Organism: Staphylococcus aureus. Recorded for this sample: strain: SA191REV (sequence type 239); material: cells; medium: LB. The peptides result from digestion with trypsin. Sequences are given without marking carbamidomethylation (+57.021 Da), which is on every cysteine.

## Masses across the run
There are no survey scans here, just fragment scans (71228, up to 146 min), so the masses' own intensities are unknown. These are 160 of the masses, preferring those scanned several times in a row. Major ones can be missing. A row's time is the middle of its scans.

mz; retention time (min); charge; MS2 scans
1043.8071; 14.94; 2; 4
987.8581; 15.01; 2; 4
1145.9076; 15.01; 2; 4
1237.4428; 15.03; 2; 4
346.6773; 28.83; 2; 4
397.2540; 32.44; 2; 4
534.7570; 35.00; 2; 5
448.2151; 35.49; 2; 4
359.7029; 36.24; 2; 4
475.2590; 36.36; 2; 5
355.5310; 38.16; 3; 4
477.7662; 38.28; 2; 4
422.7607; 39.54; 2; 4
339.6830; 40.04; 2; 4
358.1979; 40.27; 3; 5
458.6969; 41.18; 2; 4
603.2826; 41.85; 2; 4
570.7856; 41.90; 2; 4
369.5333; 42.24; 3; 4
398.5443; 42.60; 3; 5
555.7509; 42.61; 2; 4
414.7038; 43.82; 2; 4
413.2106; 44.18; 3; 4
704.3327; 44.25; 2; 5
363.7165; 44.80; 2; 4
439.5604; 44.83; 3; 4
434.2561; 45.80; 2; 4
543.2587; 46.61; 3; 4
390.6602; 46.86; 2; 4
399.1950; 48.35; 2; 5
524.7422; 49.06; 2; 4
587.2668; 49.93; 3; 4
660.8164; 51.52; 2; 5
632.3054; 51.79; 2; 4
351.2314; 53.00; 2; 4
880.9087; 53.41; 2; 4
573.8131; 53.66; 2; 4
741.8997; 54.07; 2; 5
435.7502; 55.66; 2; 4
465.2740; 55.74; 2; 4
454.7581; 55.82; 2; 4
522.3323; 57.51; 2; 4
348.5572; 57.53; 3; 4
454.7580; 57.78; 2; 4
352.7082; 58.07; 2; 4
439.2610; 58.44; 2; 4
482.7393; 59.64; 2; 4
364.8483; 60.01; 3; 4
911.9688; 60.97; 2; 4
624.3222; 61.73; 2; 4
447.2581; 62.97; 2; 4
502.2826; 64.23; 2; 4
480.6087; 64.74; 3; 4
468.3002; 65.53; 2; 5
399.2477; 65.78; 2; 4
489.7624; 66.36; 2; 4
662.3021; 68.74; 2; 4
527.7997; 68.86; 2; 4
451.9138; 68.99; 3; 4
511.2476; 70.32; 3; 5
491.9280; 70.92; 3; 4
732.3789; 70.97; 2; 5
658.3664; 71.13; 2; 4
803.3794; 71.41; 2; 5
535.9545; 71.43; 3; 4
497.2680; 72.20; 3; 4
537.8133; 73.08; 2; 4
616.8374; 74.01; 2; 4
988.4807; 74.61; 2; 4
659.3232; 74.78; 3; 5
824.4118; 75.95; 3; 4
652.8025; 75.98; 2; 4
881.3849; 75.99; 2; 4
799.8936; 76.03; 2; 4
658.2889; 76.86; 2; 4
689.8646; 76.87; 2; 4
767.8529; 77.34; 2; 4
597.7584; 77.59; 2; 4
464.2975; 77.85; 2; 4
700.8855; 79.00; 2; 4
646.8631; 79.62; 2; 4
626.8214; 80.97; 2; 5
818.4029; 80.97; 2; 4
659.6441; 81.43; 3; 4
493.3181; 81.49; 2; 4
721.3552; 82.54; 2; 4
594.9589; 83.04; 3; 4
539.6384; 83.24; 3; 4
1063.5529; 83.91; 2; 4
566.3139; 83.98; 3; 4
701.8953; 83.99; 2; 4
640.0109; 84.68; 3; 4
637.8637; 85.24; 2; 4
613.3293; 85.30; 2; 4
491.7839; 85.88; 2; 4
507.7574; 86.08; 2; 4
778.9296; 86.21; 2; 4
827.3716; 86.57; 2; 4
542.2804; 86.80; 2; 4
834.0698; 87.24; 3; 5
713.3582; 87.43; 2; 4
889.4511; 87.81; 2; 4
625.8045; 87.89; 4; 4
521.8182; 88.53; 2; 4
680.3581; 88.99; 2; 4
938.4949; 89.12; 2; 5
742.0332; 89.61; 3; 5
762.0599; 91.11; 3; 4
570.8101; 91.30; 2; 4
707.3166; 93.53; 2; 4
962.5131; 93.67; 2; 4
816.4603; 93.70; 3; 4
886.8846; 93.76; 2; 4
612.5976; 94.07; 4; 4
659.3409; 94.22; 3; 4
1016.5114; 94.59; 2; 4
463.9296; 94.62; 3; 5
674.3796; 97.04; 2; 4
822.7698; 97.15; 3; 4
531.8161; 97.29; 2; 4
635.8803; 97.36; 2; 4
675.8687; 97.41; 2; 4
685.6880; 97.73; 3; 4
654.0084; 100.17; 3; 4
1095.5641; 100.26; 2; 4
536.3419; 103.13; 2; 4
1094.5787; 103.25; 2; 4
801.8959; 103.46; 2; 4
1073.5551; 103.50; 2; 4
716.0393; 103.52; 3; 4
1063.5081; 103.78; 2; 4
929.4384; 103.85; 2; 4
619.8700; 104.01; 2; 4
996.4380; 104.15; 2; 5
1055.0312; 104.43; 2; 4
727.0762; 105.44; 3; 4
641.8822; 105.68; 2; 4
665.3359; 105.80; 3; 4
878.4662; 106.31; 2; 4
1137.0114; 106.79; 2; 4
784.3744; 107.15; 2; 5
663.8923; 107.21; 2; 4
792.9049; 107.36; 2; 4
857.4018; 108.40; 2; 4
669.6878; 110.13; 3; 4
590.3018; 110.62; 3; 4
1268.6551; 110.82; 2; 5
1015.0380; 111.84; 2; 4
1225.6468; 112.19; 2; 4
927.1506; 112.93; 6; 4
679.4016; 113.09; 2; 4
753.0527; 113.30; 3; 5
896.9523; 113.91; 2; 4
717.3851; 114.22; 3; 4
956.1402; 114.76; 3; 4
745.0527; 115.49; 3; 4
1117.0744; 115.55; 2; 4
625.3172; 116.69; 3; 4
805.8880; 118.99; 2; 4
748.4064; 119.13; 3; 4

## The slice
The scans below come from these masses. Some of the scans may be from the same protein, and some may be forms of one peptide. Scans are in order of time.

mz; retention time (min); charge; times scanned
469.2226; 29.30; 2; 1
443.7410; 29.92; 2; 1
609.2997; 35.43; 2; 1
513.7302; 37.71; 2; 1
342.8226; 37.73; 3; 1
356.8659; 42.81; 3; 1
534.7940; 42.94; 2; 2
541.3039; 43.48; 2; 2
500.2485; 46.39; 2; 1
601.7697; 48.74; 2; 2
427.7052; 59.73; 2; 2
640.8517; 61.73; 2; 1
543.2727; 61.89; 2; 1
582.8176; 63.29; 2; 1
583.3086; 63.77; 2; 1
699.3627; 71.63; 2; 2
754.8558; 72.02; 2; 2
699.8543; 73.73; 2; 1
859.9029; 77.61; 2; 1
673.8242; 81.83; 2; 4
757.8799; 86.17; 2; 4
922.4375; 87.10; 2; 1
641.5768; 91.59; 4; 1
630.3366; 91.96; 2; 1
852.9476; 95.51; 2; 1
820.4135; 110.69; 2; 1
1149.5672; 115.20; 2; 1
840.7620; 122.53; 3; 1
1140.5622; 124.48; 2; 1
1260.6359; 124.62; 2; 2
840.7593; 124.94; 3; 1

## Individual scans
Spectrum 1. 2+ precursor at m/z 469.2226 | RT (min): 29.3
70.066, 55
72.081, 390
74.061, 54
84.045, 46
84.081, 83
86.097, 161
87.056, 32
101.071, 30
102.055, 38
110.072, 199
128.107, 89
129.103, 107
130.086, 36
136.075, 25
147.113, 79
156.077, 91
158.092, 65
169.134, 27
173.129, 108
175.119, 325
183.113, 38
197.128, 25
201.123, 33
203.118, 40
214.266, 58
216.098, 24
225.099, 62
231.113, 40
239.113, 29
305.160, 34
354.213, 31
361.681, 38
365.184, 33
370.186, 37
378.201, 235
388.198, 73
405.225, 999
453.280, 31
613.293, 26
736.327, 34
Peak identities: -
Shortlist: none found

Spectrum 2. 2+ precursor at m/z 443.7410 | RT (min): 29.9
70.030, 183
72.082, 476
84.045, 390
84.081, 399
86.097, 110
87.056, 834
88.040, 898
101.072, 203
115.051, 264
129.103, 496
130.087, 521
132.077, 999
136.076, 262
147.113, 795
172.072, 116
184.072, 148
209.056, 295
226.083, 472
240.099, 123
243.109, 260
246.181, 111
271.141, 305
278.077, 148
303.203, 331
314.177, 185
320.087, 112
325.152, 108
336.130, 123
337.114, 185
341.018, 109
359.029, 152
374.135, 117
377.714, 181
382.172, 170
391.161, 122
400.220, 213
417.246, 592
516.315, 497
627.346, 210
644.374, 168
Peak identities: y1 +K at 147.113, y2 +V at 246.181, y3 +G at 303.203, y4 +N at 417.246, y5 +V at 516.315, y6 +Q at 644.374, b2 +NQ at 243.109, y1-H2O at 129.103, y1-NH3 at 130.087, y4-NH3 at 400.220, y6-NH3 at 627.346, y6-NH3(2+) at 314.177, b2-NH3 at 226.083, a1 at 87.056, internal NG at 172.072, internal VNG at 271.141, immonium V at 72.082, immonium Q-NH3 at 84.045, immonium K-NH3 at 84.081, immonium Q at 101.072
Shortlist: {"NQQVNGVK": "99%"}
Source protein: Aerobic glycerol-3-phosphate dehydrogenase (glpD, Q99UH2)

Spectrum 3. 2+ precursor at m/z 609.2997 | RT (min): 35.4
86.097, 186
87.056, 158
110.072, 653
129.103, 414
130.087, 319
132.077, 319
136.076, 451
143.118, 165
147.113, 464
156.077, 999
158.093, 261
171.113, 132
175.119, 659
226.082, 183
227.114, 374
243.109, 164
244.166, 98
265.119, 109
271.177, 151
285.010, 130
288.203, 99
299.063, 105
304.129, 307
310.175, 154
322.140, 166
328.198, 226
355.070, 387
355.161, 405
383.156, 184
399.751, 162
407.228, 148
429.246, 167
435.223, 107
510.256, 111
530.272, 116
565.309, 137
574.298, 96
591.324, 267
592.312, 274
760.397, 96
Peak identities: y1 +K at 147.113, y2 +Y at 310.175, y4 +EA at 510.256, y6 +HI at 760.397, b2 +NQ at 243.109, y1-H2O at 129.103, y1-NH3 at 130.087, b2-NH3 at 226.082, a1 at 87.056, immonium L/I at 86.097, immonium H at 110.072, immonium Y at 136.076
Shortlist: {"NQSQHIEAYK": "99%"}
Source protein: Ribokinase (rbsK, A0A641A913)

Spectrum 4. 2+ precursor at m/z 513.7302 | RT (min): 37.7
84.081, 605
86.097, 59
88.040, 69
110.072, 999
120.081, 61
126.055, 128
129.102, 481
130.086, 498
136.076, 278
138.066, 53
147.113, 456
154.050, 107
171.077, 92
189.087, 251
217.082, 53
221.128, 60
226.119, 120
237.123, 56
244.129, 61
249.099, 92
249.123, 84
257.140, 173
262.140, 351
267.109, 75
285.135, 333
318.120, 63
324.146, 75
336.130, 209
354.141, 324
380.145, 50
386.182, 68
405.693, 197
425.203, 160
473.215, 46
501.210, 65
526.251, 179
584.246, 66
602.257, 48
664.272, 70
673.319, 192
Peak identities: y1 +K at 147.113, y2 +D at 262.140, y3 +Y at 425.203, y4 +T at 526.251, y5 +F at 673.319, y6(2+) +H at 405.693, b2 +SE at 217.082, b3 +H at 354.141, b4 +F at 501.210, b5 +T at 602.257, y1-H2O at 129.102, y1-NH3 at 130.086, y2-H2O at 244.129, b3-H2O at 336.130, b5-H2O at 584.246, a2 at 189.087, a4 at 473.215, internal FT-CO at 221.128, internal EH-H2O at 249.099, internal FT at 249.123, internal HF-CO at 257.140, internal EH at 267.109, internal HF at 285.135, internal TYD at 380.145, internal HFT at 386.182, immonium K-NH3 at 84.081, immonium D at 88.040, immonium H at 110.072, immonium F at 120.081, immonium Y at 136.076
Shortlist: {"SEHFTYDK": "99%"}
Source protein: Aerobic glycerol-3-phosphate dehydrogenase (glpD, Q99UH2)

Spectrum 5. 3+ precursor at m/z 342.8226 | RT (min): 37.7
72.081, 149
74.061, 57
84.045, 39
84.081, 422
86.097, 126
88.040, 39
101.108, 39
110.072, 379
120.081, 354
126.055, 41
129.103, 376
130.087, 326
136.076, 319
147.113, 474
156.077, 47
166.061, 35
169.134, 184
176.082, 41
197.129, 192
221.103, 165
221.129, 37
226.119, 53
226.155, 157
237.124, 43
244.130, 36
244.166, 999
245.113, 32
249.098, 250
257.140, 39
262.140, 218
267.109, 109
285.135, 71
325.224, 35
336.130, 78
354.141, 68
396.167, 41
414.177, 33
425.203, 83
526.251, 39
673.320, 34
Same neutral mass as scan 4, at another charge and at about the same time. Recurring here: that scan's b3, y1, y2, y3, y4 and y5.
Peak identities: y1 +K at 147.113, y1(2+) at 74.061, y2 +D at 262.140, y3 +Y at 425.203, y4 +T at 526.251, y5 +F at 673.320, b3 +SEH at 354.141, y1-H2O at 129.103, y1-NH3 at 130.087, y2-H2O at 244.130, y2-NH3 at 245.113, b3-H2O at 336.130, internal EHF-H2O at 396.167, internal EHF at 414.177, immonium E-H2O at 84.045, immonium K-NH3 at 84.081, immonium D at 88.040, immonium K at 101.108, immonium H at 110.072, immonium F at 120.081, immonium Y at 136.076
Shortlist: {"SEHFTYDK": "99%"}
Source protein: Aerobic glycerol-3-phosphate dehydrogenase (glpD, Q99UH2)

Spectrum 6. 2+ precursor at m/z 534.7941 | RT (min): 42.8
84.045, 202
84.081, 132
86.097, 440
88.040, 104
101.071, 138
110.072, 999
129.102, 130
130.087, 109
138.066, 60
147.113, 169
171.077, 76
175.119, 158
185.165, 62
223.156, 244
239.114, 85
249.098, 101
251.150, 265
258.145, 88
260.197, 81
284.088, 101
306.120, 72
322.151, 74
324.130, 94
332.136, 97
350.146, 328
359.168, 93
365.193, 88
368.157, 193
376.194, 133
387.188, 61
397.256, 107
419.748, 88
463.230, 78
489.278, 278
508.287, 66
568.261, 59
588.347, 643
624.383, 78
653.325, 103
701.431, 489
Peak identities: y1 +R at 175.119, y3 +SN at 376.194, y4 +I at 489.278, y5 +V at 588.347, y6 +L at 701.431, y7(2+) +H at 419.748, b3 +ETH at 368.157, y3-NH3 at 359.168, b3-H2O at 350.146, b4-H2O at 463.230, internal HL-CO at 223.156, internal TH at 239.114, internal HL at 251.150, immonium E-H2O at 84.045, immonium L/I at 86.097, immonium H at 110.072
Shortlist: {"ETHLVISNR": "99%"}
Source protein: Thioredoxin (NCTC8317_01881, A0AB74Q5Q8)

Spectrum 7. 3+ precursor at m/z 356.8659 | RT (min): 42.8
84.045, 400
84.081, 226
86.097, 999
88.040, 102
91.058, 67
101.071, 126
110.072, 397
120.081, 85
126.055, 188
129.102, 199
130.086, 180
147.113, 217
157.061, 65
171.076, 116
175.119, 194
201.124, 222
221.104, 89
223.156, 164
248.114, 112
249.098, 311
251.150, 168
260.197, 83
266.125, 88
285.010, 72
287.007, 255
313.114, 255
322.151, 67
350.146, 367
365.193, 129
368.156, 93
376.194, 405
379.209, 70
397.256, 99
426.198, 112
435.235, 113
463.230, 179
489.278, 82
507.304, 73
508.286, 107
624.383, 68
The same neutral mass as scan 6, at another charge and at about the same time. The peaks in common include that scan's b3, y1, y3 and y4.
Peak identities: y1 +R at 175.119, y3 +SN at 376.194, y4 +I at 489.278, b3 +ETH at 368.156, b3-H2O at 350.146, b4-H2O at 463.230, immonium E-H2O at 84.045, immonium L/I at 86.097, immonium H at 110.072
Shortlist: {"ETHLVISNR": "75%", "QSDLVQHIK as its M+1 isotope": "15%"}
The fragments do not clearly separate these candidates.
Source protein: Thioredoxin (NCTC8317_01881, A0AB74Q5Q8), if the peptide is right

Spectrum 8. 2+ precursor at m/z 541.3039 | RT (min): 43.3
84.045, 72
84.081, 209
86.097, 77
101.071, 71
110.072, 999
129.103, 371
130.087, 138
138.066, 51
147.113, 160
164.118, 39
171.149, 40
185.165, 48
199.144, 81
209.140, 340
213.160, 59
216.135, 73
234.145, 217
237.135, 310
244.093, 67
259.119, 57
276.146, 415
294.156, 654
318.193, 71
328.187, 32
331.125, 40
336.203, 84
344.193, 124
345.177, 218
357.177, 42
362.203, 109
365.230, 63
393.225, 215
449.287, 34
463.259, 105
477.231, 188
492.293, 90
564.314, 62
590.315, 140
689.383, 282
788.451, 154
Peak identities: y1 +K at 147.113, y2 +S at 234.145, y3 +Q at 362.203, y4 +D at 477.231, y5 +I at 590.315, y6 +V at 689.383, y7 +V at 788.451, y8(2+) +H at 463.259, b3 +GVH at 294.156, b4 +V at 393.225, b5 +V at 492.293, y1-NH3 at 130.087, y2-H2O at 216.135, y3-H2O at 344.193, y3-NH3 at 345.177, b3-H2O at 276.146, a2 at 129.103, a4 at 365.230, internal VV-CO at 171.149, internal VI-CO at 185.165, internal VV at 199.144, internal VH-CO at 209.140, internal VI at 213.160, internal VH at 237.135, internal DQ at 244.093, internal VID at 328.187, internal DQS at 331.125, internal VHV at 336.203, internal IDQ at 357.177, internal HVVI at 449.287, immonium Q-NH3 at 84.045, immonium K-NH3 at 84.081, immonium L/I at 86.097, immonium Q at 101.071, immonium H at 110.072
Shortlist: {"GVHVVIDQSK": "99%"}
Source protein: Aerobic glycerol-3-phosphate dehydrogenase (glpD, Q99UH2)

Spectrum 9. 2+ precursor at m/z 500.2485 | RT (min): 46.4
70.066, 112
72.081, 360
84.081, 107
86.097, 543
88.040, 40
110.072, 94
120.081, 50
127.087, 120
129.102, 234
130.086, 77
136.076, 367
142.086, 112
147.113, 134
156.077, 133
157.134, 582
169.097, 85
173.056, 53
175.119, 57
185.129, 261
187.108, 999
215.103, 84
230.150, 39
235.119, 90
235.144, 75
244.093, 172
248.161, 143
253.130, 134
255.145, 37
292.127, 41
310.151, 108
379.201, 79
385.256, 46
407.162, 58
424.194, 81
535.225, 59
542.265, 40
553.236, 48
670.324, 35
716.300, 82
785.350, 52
Peak identities: y1 +H at 156.077, y2 +P at 253.130, y3 +G at 310.151, y4 +N at 424.194, y5 +E at 553.236, y6 +Y at 716.300, b2 +AI at 185.129, y2-H2O at 235.119, y5-H2O at 535.225, a2 at 157.134, internal EN at 244.093, immonium P at 70.066, immonium V at 72.081, immonium L/I at 86.097, immonium H at 110.072, immonium Y at 136.076
Shortlist: {"AIVYENGPH": "99%"}
Source protein: Aerobic glycerol-3-phosphate dehydrogenase (glpD, Q99UH2)

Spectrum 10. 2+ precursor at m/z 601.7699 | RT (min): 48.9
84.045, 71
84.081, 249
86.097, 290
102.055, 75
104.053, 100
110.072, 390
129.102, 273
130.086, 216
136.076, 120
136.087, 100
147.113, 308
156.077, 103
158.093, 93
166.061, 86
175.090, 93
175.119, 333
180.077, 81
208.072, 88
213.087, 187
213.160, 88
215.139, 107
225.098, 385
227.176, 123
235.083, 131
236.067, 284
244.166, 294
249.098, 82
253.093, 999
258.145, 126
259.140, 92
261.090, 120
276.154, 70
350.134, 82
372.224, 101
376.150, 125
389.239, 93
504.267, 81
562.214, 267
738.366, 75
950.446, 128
Peak identities: y1 +K at 147.113, y2 +E at 276.154, y3 +L at 389.239, y4 +D at 504.267, y6 +YA at 738.366, y8 +PD at 950.446, b2 +DH at 253.093, y1-H2O at 129.102, y1-NH3 at 130.086, y2-H2O at 258.145, b2-H2O at 235.083, a2 at 225.098, internal PD at 213.087, internal DYA at 350.134, internal PDY at 376.150, internal PDYAD at 562.214, immonium E-H2O at 84.045, immonium K-NH3 at 84.081, immonium L/I at 86.097, immonium E at 102.055, immonium H at 110.072, immonium Y at 136.076
Shortlist: {"DHPDYADLEK": "99%"}
Source protein: Thioredoxin (NCTC8317_01881, A0AB74Q5Q8)

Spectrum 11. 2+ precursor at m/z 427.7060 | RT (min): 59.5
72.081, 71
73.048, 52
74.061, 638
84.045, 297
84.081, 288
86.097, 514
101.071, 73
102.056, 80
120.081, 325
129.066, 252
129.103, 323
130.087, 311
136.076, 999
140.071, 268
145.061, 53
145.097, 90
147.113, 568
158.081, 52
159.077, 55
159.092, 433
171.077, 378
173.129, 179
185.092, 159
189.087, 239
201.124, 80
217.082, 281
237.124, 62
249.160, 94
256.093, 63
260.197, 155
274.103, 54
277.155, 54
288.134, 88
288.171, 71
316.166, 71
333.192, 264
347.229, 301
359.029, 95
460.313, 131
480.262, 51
Peak identities: y1 +K at 147.113, y2 +W at 333.192, y3 +F at 480.262, b2 +TD at 217.082, y1-H2O at 129.103, y1-NH3 at 130.087, y2-NH3 at 316.166, a1 at 74.061, a2 at 189.087, internal DAS-H2O at 256.093, internal DAS at 274.103, immonium K-NH3 at 84.081, immonium F at 120.081, immonium W at 159.092
Shortlist: {"TDASFWK": "99%"}
Source protein: Thioredoxin (NCTC8317_01881, A0AB74Q5Q8)

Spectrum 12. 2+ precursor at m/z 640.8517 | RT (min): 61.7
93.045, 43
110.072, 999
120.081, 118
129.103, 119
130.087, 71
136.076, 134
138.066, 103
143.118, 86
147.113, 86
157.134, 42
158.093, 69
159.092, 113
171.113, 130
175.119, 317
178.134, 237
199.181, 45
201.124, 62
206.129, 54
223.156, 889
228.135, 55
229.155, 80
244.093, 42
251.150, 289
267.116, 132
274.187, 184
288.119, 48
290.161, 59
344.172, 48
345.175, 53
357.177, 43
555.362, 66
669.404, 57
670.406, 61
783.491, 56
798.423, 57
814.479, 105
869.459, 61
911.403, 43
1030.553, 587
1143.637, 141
Peak identities: y1 +R at 175.119, y2 +V at 274.187, y7 at 814.479, y9 +SE at 1030.553, y10 +I at 1143.637, b2 +HI at 251.150, y1-NH3 at 158.093, a2 at 223.156, internal IS at 201.124, internal LN at 228.135, internal SEA at 288.119, internal NLE at 357.177, immonium H at 110.072
Shortlist: {"HISEALNLEVR": "99%"}
Source protein: Thioredoxin (NCTC8317_01881, A0AB74Q5Q8)

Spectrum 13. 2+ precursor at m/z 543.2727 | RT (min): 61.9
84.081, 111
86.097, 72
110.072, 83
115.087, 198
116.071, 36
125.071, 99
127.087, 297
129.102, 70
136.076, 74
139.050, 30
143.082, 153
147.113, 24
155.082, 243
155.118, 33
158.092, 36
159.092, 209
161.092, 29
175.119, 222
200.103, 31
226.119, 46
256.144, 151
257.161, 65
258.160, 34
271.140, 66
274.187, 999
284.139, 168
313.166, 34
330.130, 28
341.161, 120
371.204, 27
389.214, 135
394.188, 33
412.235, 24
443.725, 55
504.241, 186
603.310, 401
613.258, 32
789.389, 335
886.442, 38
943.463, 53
Peak identities: y1 +R at 175.119, y2 +V at 274.187, y3 +D at 389.214, y4 +D at 504.241, y5 +V at 603.310, y6 +W at 789.389, y7 +P at 886.442, y7(2+) at 443.725, y8 +G at 943.463, b2 +AA at 143.082, b3 +G at 200.103, y1-NH3 at 158.092, y2-NH3 at 257.161, y3-H2O at 371.204, b2-H2O at 125.071, a2 at 115.087, internal GP-CO at 127.087, internal GP at 155.082, internal AGP at 226.119, internal PW-CO at 256.144, internal PW at 284.139, internal VDD at 330.130, internal GPW at 341.161, internal PWVDD at 613.258, immonium W at 159.092
Shortlist: {"AAGPWVDDVR": "99%"}
Source protein: Aerobic glycerol-3-phosphate dehydrogenase (glpD, Q99UH2)

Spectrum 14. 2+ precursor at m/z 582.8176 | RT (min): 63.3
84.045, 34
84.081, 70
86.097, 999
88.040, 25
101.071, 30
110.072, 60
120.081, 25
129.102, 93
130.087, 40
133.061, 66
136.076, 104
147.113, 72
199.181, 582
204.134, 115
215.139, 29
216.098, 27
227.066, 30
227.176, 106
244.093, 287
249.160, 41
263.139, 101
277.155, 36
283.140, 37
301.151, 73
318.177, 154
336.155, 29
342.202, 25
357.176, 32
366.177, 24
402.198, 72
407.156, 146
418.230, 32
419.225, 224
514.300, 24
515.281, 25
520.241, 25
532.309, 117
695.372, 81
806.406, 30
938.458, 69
Peak identities: y1 +K at 147.113, y2 +G at 204.134, y3 +N at 318.177, y4 +T at 419.225, y5 +L at 532.309, y6 +Y at 695.372, y8 +DQ at 938.458, b2 +LI at 227.176, b3 +D at 342.202, y1-H2O at 129.102, y1-NH3 at 130.087, y3-NH3 at 301.151, y4-NH3 at 402.198, y5-H2O at 514.300, y5-NH3 at 515.281, y7-NH3 at 806.406, a2 at 199.181, internal LT at 215.139, internal TN at 216.098, internal DQ at 244.093, internal YL-CO at 249.160, internal YL at 277.155, internal IDQ at 357.176, internal DQY at 407.156, internal IDQY at 520.241, immonium Q-NH3 at 84.045, immonium K-NH3 at 84.081, immonium L/I at 86.097, immonium D at 88.040, immonium Q at 101.071, immonium Y at 136.076
Shortlist: {"LIDQYLTNGK": "99%"}
Source protein: Thioredoxin (NCTC8317_01881, A0AB74Q5Q8)

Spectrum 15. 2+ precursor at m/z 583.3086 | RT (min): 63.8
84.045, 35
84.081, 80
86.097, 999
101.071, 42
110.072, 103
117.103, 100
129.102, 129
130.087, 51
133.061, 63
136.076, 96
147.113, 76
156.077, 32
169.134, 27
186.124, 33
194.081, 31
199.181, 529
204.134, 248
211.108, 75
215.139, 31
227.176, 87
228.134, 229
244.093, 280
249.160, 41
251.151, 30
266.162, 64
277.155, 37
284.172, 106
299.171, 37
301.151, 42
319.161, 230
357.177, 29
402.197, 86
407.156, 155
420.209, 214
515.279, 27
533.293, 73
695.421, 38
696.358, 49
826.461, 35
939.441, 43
Relative to scan 14, the neutral mass is about 0.98 Da heavier. The peaks in common include that scan's b2, y1 and y2. Shifted by that mass: scan 14's y3 to 319.161, y4 to 420.209, y5 to 533.293, y6 to 696.358, y8 to 939.441.
Peak identities: y1 +K at 147.113, y2 +G at 204.134, y3 +N(+0.98) at 319.161, y4 +T at 420.209, y5 +L at 533.293, y6 +Y at 696.358, y8 +DQ at 939.441, b2 +LI at 227.176, y1-H2O at 129.102, y1-NH3 at 130.087, y2-H2O at 186.124, y3-H2O at 301.151, y4-H2O at 402.197, y5-H2O at 515.279, a2 at 199.181, internal LT at 215.139, internal DQ at 244.093, internal YL-CO at 249.160, internal YL at 277.155, internal IDQ at 357.177, internal DQY at 407.156, immonium Q-NH3 at 84.045, immonium K-NH3 at 84.081, immonium L/I at 86.097, immonium Q at 101.071, immonium Y at 136.076
Shortlist: {"LIDQYLTN(+0.98)GK": "99%"}
Source protein: Thioredoxin (NCTC8317_01881, A0AB74Q5Q8)

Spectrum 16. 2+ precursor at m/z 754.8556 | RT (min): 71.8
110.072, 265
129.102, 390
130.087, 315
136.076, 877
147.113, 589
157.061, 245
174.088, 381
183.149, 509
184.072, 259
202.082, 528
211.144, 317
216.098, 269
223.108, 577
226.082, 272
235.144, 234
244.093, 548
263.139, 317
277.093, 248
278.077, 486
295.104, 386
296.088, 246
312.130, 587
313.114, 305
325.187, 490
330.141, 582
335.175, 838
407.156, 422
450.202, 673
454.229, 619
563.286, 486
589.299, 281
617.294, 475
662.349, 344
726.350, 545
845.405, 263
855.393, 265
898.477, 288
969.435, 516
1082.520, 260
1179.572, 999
Peak identities: y1 +K at 147.113, y3 +GM at 335.175, y4 +D at 450.202, y5 +I at 563.286, y6 +Y at 726.350, y7 +E at 855.393, y8 +N at 969.435, y9 +L at 1082.520, y10 +P at 1179.572, b2 +NS at 202.082, b3 +Q at 330.141, y1-H2O at 129.102, y1-NH3 at 130.087, b2-H2O at 184.072, b3-H2O at 312.130, b3-NH3 at 313.114, a2 at 174.088, internal PL-CO at 183.149, internal PL at 211.144, internal SQ at 216.098, internal NE-H2O at 226.082, internal NE at 244.093, internal PLN at 325.187, internal NEY at 407.156, internal PLNE at 454.229, internal PLNEY at 617.294, immonium Y at 136.076
Shortlist: {"NSQPLNEYIDGMK": "99%"}
Source protein: Thioredoxin (NCTC8317_01881, A0AB74Q5Q8)

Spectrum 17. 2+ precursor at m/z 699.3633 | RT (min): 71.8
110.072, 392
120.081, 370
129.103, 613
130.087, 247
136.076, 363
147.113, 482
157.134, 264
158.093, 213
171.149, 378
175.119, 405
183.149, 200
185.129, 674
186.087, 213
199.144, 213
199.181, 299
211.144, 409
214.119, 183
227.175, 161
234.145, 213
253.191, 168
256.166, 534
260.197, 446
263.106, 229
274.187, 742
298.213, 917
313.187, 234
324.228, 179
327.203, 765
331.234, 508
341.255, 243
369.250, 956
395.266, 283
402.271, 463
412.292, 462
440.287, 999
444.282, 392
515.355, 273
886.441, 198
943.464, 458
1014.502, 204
Against scan 13, the neutral mass is about 312.18 Da heavier. Shared peaks include scan 13's y1, y2, y7 and y8.
Peak identities: y1 +R at 175.119, y2 +V at 274.187, y7 at 886.441, y8 +G at 943.464, y9 +A at 1014.502, b2 +VV at 199.144, b3 +N at 313.187, y1-NH3 at 158.093, a2 at 171.149
Shortlist: {"VVNAAGPWVDDVR": "99%"}
Source protein: Aerobic glycerol-3-phosphate dehydrogenase (glpD, Q99UH2)

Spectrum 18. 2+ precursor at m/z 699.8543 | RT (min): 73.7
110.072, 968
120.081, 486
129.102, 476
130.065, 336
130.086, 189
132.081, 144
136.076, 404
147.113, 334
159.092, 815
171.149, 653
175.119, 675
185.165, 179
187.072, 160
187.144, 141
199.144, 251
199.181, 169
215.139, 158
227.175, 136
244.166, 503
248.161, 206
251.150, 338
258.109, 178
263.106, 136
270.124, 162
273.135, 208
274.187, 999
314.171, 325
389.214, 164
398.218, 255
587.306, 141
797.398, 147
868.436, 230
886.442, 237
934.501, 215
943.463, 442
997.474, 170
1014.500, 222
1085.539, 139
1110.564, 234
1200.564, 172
Relative to scan 17, this peptide measures about 0.98 Da heavier. Shared peaks include that scan's b2, y1, y2, y7, y8 and y9. Shifted by that mass: that scan's b3 to 314.171.
Peak identities: y1 +R at 175.119, y2 +V at 274.187, y3 +D at 389.214, y7 at 886.442, y8 +G at 943.463, y9 +A at 1014.500, y10 +A at 1085.539, y11 +N(+0.98) at 1200.564, b2 +VV at 199.144, b3 +N(+0.98) at 314.171, y7-H2O at 868.436, y9-NH3 at 997.474, a2 at 171.149, internal N(+0.98)A at 187.072, internal N(+0.98)AA at 258.109, immonium W at 159.092
Shortlist: {"VVN(+0.98)AAGPWVDDVR": "99%"}
Source protein: Aerobic glycerol-3-phosphate dehydrogenase (glpD, Q99UH2)

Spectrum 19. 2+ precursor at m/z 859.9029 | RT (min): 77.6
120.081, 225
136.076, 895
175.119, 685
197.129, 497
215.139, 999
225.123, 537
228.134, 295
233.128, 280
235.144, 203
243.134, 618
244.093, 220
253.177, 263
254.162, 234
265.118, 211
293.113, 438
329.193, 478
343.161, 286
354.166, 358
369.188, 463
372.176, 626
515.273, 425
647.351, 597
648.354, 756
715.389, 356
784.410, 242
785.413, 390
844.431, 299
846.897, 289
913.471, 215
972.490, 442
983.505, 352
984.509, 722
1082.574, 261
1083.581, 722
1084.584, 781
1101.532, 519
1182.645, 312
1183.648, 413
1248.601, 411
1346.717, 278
Peak identities: y1 +R at 175.119, y3 +GP at 329.193, y4 +W at 515.273, y6 +TV at 715.389, y7 +E at 844.431, y8 +Q at 972.490, y9 +E at 1101.532, y10 +F at 1248.601, b2 +LN at 228.134, b3 +D at 343.161, y2-H2O at 254.162, immonium F at 120.081
Shortlist: {"LNDQFEQETVWGPR": "90%"}
Source protein: Thioredoxin (NCTC8317_01881, A0AB74Q5Q8)

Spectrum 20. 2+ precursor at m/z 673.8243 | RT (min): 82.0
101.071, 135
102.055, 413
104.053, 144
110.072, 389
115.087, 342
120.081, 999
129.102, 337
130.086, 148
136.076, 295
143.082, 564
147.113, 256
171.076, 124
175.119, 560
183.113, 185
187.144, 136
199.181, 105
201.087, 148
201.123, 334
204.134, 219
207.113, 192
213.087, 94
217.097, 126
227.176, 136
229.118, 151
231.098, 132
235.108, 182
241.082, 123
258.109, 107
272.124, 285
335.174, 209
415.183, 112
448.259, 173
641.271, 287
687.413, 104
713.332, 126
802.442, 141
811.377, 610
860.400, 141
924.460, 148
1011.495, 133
Peak identities: y1 +R at 175.119, y5 at 641.271, y7 +GL at 811.377, y8 +I at 924.460, y9 +S at 1011.495, b2 +FS at 235.108, b2-H2O at 217.097, a2 at 207.113, immonium M at 104.053, immonium F at 120.081, immonium Y at 136.076
Shortlist: {"FSTSIGLGMYDR": "99%"}
Source protein: Aerobic glycerol-3-phosphate dehydrogenase (glpD, Q99UH2)

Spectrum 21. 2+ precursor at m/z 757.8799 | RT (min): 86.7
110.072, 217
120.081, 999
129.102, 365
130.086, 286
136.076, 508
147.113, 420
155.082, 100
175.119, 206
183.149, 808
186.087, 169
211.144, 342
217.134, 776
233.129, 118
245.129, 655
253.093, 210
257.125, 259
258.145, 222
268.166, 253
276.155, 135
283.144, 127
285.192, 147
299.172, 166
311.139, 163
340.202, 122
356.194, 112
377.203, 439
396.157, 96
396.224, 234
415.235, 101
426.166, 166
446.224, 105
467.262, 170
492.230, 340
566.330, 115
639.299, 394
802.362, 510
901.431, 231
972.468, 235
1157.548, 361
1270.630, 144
Peak identities: y1 +K at 147.113, y2 +E at 276.155, y3 +T at 377.203, y4 +D at 492.230, y5 +F at 639.299, y6 +Y at 802.362, y7 +V at 901.431, y8 +A at 972.468, y10 +GQ at 1157.548, y11 +L at 1270.630, b2 +FP at 245.129, b4 +LG at 415.235, y1-H2O at 129.102, y1-NH3 at 130.086, y2-H2O at 258.145, b3-H2O at 340.202, a2 at 217.134, internal PL-CO at 183.149, internal GQ at 186.087, internal PL at 211.144, internal GQA at 257.125, internal PLG at 268.166, internal YF-CO at 283.144, internal LGQ at 299.172, internal YF at 311.139, internal GQAV at 356.194, internal PLGQ at 396.224, internal YFD at 426.166, internal PLGQA at 467.262, internal PLGQAV at 566.330, immonium F at 120.081, immonium Y at 136.076
Shortlist: {"FPLGQAVYFDTEK": "99%"}
Source protein: Aerobic glycerol-3-phosphate dehydrogenase (glpD, Q99UH2)

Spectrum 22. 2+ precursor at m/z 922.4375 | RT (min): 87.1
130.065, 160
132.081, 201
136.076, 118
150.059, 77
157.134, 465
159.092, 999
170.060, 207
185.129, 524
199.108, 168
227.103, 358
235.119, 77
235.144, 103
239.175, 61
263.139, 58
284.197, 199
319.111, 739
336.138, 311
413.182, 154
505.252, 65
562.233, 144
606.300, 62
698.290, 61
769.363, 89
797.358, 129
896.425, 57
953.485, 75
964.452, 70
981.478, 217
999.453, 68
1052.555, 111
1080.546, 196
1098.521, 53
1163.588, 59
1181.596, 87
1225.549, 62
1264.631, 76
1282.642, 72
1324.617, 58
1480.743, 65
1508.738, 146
Peak identities: y1 +M at 150.059, y2 +W at 336.138, y4 +PE at 562.233, b2 +AI at 185.129, b3 +V at 284.197, b9 at 981.478, b10 +V at 1080.546, b11 +T at 1181.596, b12 +T at 1282.642, b14 +PE at 1508.738, b9-NH3 at 964.452, b11-H2O at 1163.588, b12-H2O at 1264.631, a2 at 157.134, a9 at 953.485, a10 at 1052.555, a14 at 1480.743, internal TP at 199.108, internal PE at 227.103, internal PH at 235.119, internal VY-CO at 235.144, internal VY at 263.139, internal PEW at 413.182, immonium Y at 136.076, immonium W at 159.092
Shortlist: {"AIVYENGPHVTTPEWM": "99%"}
Source protein: Aerobic glycerol-3-phosphate dehydrogenase (glpD, Q99UH2)

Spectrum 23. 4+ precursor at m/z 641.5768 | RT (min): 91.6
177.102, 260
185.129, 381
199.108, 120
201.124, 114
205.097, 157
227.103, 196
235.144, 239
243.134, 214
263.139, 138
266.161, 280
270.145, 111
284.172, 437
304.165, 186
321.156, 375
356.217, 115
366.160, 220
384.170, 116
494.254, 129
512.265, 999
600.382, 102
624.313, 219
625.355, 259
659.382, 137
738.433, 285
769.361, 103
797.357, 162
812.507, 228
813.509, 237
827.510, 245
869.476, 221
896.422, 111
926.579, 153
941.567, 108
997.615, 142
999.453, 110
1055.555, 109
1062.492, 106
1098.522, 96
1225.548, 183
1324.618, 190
Relative to scan 22, the neutral mass is about 719.42 Da heavier. The peaks in common include scan 22's b2. Shifted by that mass: scan 22's y1 to 869.476 (y7 here), y2 to 1055.555 (y8 here).
Peak identities: y2 +HK at 284.172, y4 +PM at 512.265, y5 +L at 625.355, y6 +L at 738.433, y7 +M at 869.476, y8 +W at 1055.555, b2 +AI at 185.129, y2-H2O at 266.161, y4-H2O at 494.254, internal PMH at 366.160
Shortlist: {"AIVYENGPHVTTPEWMLLPMHK": "90%"}
Source protein: Aerobic glycerol-3-phosphate dehydrogenase (glpD, Q99UH2)

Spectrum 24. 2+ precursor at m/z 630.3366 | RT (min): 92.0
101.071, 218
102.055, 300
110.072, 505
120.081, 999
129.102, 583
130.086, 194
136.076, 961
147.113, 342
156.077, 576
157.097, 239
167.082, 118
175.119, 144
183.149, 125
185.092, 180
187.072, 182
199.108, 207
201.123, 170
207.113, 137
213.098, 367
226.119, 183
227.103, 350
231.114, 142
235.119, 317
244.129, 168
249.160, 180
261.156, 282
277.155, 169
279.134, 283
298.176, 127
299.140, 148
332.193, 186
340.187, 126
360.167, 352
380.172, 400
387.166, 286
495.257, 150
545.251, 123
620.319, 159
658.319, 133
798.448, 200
Peak identities: y1 +K at 147.113, b3 +(-17.03)-QFQ at 387.166, y1-H2O at 129.102, y1-NH3 at 130.086, a2 at 231.114, immonium Q at 101.071, immonium E at 102.055, immonium F at 120.081
Shortlist: {"(-17.03)-QFQIGVVAETGK": "45%", "TPIEERKEEK as its M+1 isotope": "5%"}
The fragments do not clearly separate these candidates.
Source protein: Aerobic glycerol-3-phosphate dehydrogenase (glpD, Q99UH2), if the peptide is right
Probable co-eluting peptide: HPYFYAPELLYYANK/3 at m/z 630.31, with b2 at 235.119, y2 at 261.156, y3 at 332.193, y4 at 495.257, b4 at 545.251, y5 at 658.319

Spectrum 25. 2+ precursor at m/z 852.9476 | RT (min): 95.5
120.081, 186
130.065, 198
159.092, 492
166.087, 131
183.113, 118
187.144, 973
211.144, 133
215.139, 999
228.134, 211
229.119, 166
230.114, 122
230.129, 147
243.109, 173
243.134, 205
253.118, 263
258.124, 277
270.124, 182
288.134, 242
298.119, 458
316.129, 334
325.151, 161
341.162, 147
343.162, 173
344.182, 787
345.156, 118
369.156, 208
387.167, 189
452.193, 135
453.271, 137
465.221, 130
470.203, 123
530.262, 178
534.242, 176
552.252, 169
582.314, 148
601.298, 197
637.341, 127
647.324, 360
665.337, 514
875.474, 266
Peak identities: b5 at 465.221, b6 +S at 552.252, b7 +I at 665.337, b9 +PL at 875.474, y2-H2O at 228.134, y2-NH3 at 229.119, y3-NH3 at 343.162, b6-H2O at 534.242, b7-H2O at 647.324, a7 at 637.341
Shortlist: {"HGAQASIPLLEEVNQV": "90%"}
Source protein: Ribokinase (rbsK, A0A641A913)

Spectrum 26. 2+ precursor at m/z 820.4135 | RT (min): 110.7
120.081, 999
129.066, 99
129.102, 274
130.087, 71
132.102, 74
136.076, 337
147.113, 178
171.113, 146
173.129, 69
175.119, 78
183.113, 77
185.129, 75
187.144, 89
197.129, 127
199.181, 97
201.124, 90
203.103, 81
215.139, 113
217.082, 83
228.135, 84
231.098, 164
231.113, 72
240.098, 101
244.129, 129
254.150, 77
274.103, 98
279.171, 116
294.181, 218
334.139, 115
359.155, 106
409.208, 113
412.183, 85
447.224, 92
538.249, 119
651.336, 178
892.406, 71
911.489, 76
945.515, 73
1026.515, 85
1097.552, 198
Peak identities: y1 +K at 147.113, y2 +F at 294.181, y3 +D at 409.208, y4 +E at 538.249, y5 +L at 651.336, y7 +FI at 911.489, y8 +D at 1026.515, y9 +A at 1097.552, b2 +IG at 171.113, y1-H2O at 129.102, y1-NH3 at 130.087, b3-H2O at 254.150, internal TD at 217.082, internal GVA at 228.135, internal GTD at 274.103, internal ADF at 334.139, internal ADFI at 447.224, immonium F at 120.081
Shortlist: {"IGTDGVADFILEDFK": "99%"}
Source protein: Ribokinase (rbsK, A0A641A913)

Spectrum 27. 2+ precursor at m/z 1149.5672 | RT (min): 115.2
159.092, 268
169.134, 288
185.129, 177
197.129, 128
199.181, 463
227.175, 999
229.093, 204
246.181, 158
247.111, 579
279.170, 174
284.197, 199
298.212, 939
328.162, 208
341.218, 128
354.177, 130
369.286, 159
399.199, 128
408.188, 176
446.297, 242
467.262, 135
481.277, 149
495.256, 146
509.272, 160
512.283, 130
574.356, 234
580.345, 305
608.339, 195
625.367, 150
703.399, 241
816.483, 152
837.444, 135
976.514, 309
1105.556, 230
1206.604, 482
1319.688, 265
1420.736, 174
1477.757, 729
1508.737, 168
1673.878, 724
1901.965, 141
Compared with scan 22, this peptide measures about 454.26 Da heavier. The peaks in common include that scan's b2, b3 and b14.
Peak identities: y2 +PM at 247.111, b2 +AI at 185.129, b3 +V at 284.197, b14 at 1508.737, y19-NH3(2+) at 1105.556, immonium W at 159.092
Shortlist: {"AIVYENGPHVTTPEWMLLPM": "55%"}
Source protein: Aerobic glycerol-3-phosphate dehydrogenase (glpD, Q99UH2), if the peptide is right

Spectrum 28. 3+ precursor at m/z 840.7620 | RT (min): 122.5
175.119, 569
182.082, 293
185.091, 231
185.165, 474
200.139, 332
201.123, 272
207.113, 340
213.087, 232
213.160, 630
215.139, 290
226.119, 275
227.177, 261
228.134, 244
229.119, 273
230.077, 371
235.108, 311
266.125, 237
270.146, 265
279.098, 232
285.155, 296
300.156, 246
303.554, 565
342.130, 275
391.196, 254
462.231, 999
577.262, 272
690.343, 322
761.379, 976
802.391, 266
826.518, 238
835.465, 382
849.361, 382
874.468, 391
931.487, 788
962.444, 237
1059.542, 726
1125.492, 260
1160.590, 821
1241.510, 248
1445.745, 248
Peak identities: y1 +R at 175.119, y3 +SE at 391.196, y4 +A at 462.231, y5 +D at 577.262, y6 +L at 690.343, y7 +A at 761.379, y8 +I at 874.468, y9 +G at 931.487, y11 +GA at 1059.542, y12 +T at 1160.590, b2 +ND at 230.077, b7 at 849.361, b8 +I at 962.444, internal LV-CO at 185.165, internal DL-CO at 201.123, internal LV at 213.160, internal IT at 215.139, internal II at 227.177, internal IGG at 228.134, internal DL at 229.119, internal YD at 279.098, internal IGGG at 285.155, internal ALD at 300.156
Shortlist: {"NDEYDLVIIGGGITGAGIALDASER as its M+1 isotope": "99%"}
Source protein: Aerobic glycerol-3-phosphate dehydrogenase (glpD, Q99UH2)

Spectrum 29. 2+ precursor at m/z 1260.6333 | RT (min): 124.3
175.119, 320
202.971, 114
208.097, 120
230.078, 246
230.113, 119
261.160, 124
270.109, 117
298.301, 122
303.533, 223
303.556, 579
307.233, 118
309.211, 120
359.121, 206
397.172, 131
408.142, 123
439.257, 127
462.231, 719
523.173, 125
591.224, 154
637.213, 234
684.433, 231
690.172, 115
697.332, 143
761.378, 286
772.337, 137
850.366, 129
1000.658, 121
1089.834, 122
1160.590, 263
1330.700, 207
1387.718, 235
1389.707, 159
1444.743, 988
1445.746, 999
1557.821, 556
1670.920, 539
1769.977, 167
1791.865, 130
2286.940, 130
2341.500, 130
Peak identities: y1 +R at 175.119, y4 +ASE at 462.231, y7 +ALD at 761.378, y12 at 1160.590, y14 +GI at 1330.700, y15 +G at 1387.718, y16 +G at 1444.743, y17 +I at 1557.821, y18 +I at 1670.920, y19 +V at 1769.977, b2 +ND at 230.078, b3 +E at 359.121, b5 +YD at 637.213, internal TGA at 230.113, internal DEY at 408.142, y16 isotope at 1445.746
Shortlist: {"NDEYDLVIIGGGITGAGIALDASER as its M+1 isotope": "99%"}
Source protein: Aerobic glycerol-3-phosphate dehydrogenase (glpD, Q99UH2)

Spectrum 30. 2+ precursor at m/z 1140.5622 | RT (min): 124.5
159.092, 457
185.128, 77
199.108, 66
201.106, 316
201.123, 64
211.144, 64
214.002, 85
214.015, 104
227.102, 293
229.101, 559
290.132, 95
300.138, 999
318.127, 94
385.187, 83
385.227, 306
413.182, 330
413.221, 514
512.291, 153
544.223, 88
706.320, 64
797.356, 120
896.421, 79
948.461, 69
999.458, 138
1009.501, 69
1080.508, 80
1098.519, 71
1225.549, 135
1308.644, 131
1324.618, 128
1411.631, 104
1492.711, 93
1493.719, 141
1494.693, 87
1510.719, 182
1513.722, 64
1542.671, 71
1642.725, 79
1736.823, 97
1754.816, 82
Peak identities: b7 at 797.356, b9 +TT at 999.458, b11 +PE at 1225.549, b12 +W at 1411.631, b12(2+) at 706.320, b13 +M at 1542.671, immonium W at 159.092
Shortlist: {"YENGPHVTTPEWMLLPMHK": "35%"}
Source protein: Aerobic glycerol-3-phosphate dehydrogenase (glpD, Q99UH2), if the peptide is right

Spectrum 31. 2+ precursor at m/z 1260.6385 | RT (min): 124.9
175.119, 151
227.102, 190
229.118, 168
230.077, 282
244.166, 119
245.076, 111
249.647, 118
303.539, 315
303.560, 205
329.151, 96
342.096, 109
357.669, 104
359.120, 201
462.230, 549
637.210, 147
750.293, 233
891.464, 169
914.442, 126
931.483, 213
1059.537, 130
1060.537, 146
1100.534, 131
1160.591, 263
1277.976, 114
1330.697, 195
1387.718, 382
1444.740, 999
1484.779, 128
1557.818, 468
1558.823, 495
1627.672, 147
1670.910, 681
Peak identities: y1 +R at 175.119, y4 +ASE at 462.230, y9 at 931.483, y11 +GA at 1059.537, y12 +T at 1160.591, y14 +GI at 1330.697, y15 +G at 1387.718, y16 +G at 1444.740, y17 +I at 1557.818, y18 +I at 1670.910, b2 +ND at 230.077, b3 +E at 359.120, b5 +YD at 637.210, b6 +L at 750.293, b3-NH3 at 342.096, internal DL at 229.118, internal DE at 245.076, y11 isotope at 1060.537, y17 isotope at 1558.823
Shortlist: {"NDEYDLVIIGGGITGAGIALDASER as its M+1 isotope": "99%"}
Source protein: Aerobic glycerol-3-phosphate dehydrogenase (glpD, Q99UH2)

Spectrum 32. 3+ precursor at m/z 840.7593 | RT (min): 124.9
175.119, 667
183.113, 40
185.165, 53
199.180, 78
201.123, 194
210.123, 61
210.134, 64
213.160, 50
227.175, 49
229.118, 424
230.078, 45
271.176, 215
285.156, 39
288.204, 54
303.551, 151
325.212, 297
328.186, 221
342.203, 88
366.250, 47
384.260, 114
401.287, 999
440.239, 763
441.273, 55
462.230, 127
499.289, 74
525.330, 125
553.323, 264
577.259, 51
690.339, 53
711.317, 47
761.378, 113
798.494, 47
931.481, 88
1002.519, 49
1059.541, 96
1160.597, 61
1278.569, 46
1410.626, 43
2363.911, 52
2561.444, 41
Peak identities: y1 +R at 175.119, y4 +ASE at 462.230, y5 +D at 577.259, y6 +L at 690.339, y7 +A at 761.378, y9 +GI at 931.481, y10 +A at 1002.519, y11 +G at 1059.541, y12 +T at 1160.597, b2 +ND at 230.078, internal IGGG at 285.156, internal DLV at 328.186, internal DLVI at 441.273
Shortlist: {"NDEYDLVIIGGGITGAGIALDASER as its M+1 isotope": "90%"}
Source protein: Aerobic glycerol-3-phosphate dehydrogenase (glpD, Q99UH2)

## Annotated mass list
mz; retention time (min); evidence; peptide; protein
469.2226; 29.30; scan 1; unknown; -
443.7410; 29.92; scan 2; NQQVNGVK; glpD
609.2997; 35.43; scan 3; NQSQHIEAYK; rbsK
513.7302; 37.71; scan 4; SEHFTYDK; glpD
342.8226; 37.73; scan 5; SEHFTYDK; glpD
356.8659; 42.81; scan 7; ETHLVISNR (uncertain); Thioredoxin (A0AB74Q5Q8), if the peptide is right
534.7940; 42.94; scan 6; ETHLVISNR; Thioredoxin (A0AB74Q5Q8)
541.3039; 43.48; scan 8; GVHVVIDQSK; glpD
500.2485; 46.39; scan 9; AIVYENGPH; glpD
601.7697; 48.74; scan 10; DHPDYADLEK; Thioredoxin (A0AB74Q5Q8)
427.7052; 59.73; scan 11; TDASFWK; Thioredoxin (A0AB74Q5Q8)
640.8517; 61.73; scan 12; HISEALNLEVR; Thioredoxin (A0AB74Q5Q8)
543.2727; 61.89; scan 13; AAGPWVDDVR; glpD
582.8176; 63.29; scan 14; LIDQYLTNGK; Thioredoxin (A0AB74Q5Q8)
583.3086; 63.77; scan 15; LIDQYLTN(+0.98)GK; Thioredoxin (A0AB74Q5Q8)
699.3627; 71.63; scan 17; VVNAAGPWVDDVR; glpD
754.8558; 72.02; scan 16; NSQPLNEYIDGMK; Thioredoxin (A0AB74Q5Q8)
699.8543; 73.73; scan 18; VVN(+0.98)AAGPWVDDVR; glpD
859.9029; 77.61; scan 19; LNDQFEQETVWGPR; Thioredoxin (A0AB74Q5Q8)
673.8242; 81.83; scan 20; FSTSIGLGMYDR; glpD
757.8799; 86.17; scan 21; FPLGQAVYFDTEK; glpD
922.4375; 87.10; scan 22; AIVYENGPHVTTPEWM; glpD
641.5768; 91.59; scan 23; AIVYENGPHVTTPEWMLLPMHK; glpD
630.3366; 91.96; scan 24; (-17.03)-QFQIGVVAETGK (only a guess); glpD, if the peptide is right
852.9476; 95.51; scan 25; HGAQASIPLLEEVNQV; rbsK
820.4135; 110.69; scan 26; IGTDGVADFILEDFK; rbsK
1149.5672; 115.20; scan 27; AIVYENGPHVTTPEWMLLPM (uncertain); glpD, if the peptide is right
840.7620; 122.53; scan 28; NDEYDLVIIGGGITGAGIALDASER as its M+1 isotope; glpD
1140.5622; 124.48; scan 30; YENGPHVTTPEWMLLPMHK (only a guess); glpD, if the peptide is right
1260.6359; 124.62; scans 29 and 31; NDEYDLVIIGGGITGAGIALDASER as its M+1 isotope; glpD
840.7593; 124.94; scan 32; NDEYDLVIIGGGITGAGIALDASER as its M+1 isotope; glpD

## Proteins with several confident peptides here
- Scans 2, 4, 5, 8, 9, 13, 17, 18, 20, 21, 22, 23, 28, 29, 31 and 32: 11 peptides of Aerobic glycerol-3-phosphate dehydrogenase (glpD, Q99UH2). These scans cover residues 17-41, 88-109, 116-127, 194-209, 226-238 and 254-276 of its 557 residues. Scans 24, 27 and 30 may belong here too.
- Scans 3, 25 and 26: 3 peptides of Ribokinase (rbsK, A0A641A913). These scans cover residues 63-77, 234-243 and 289-304 of its 304 residues.
- Scans 6, 10, 11, 12, 14, 15, 16 and 19: 7 peptides of Thioredoxin (NCTC8317_01881, A0AB74Q5Q8). These scans cover residues 10-22, 75-85, 95-104, 114-127, 147-165 and 168-174 of its 187 residues. Scan 7 may belong here too.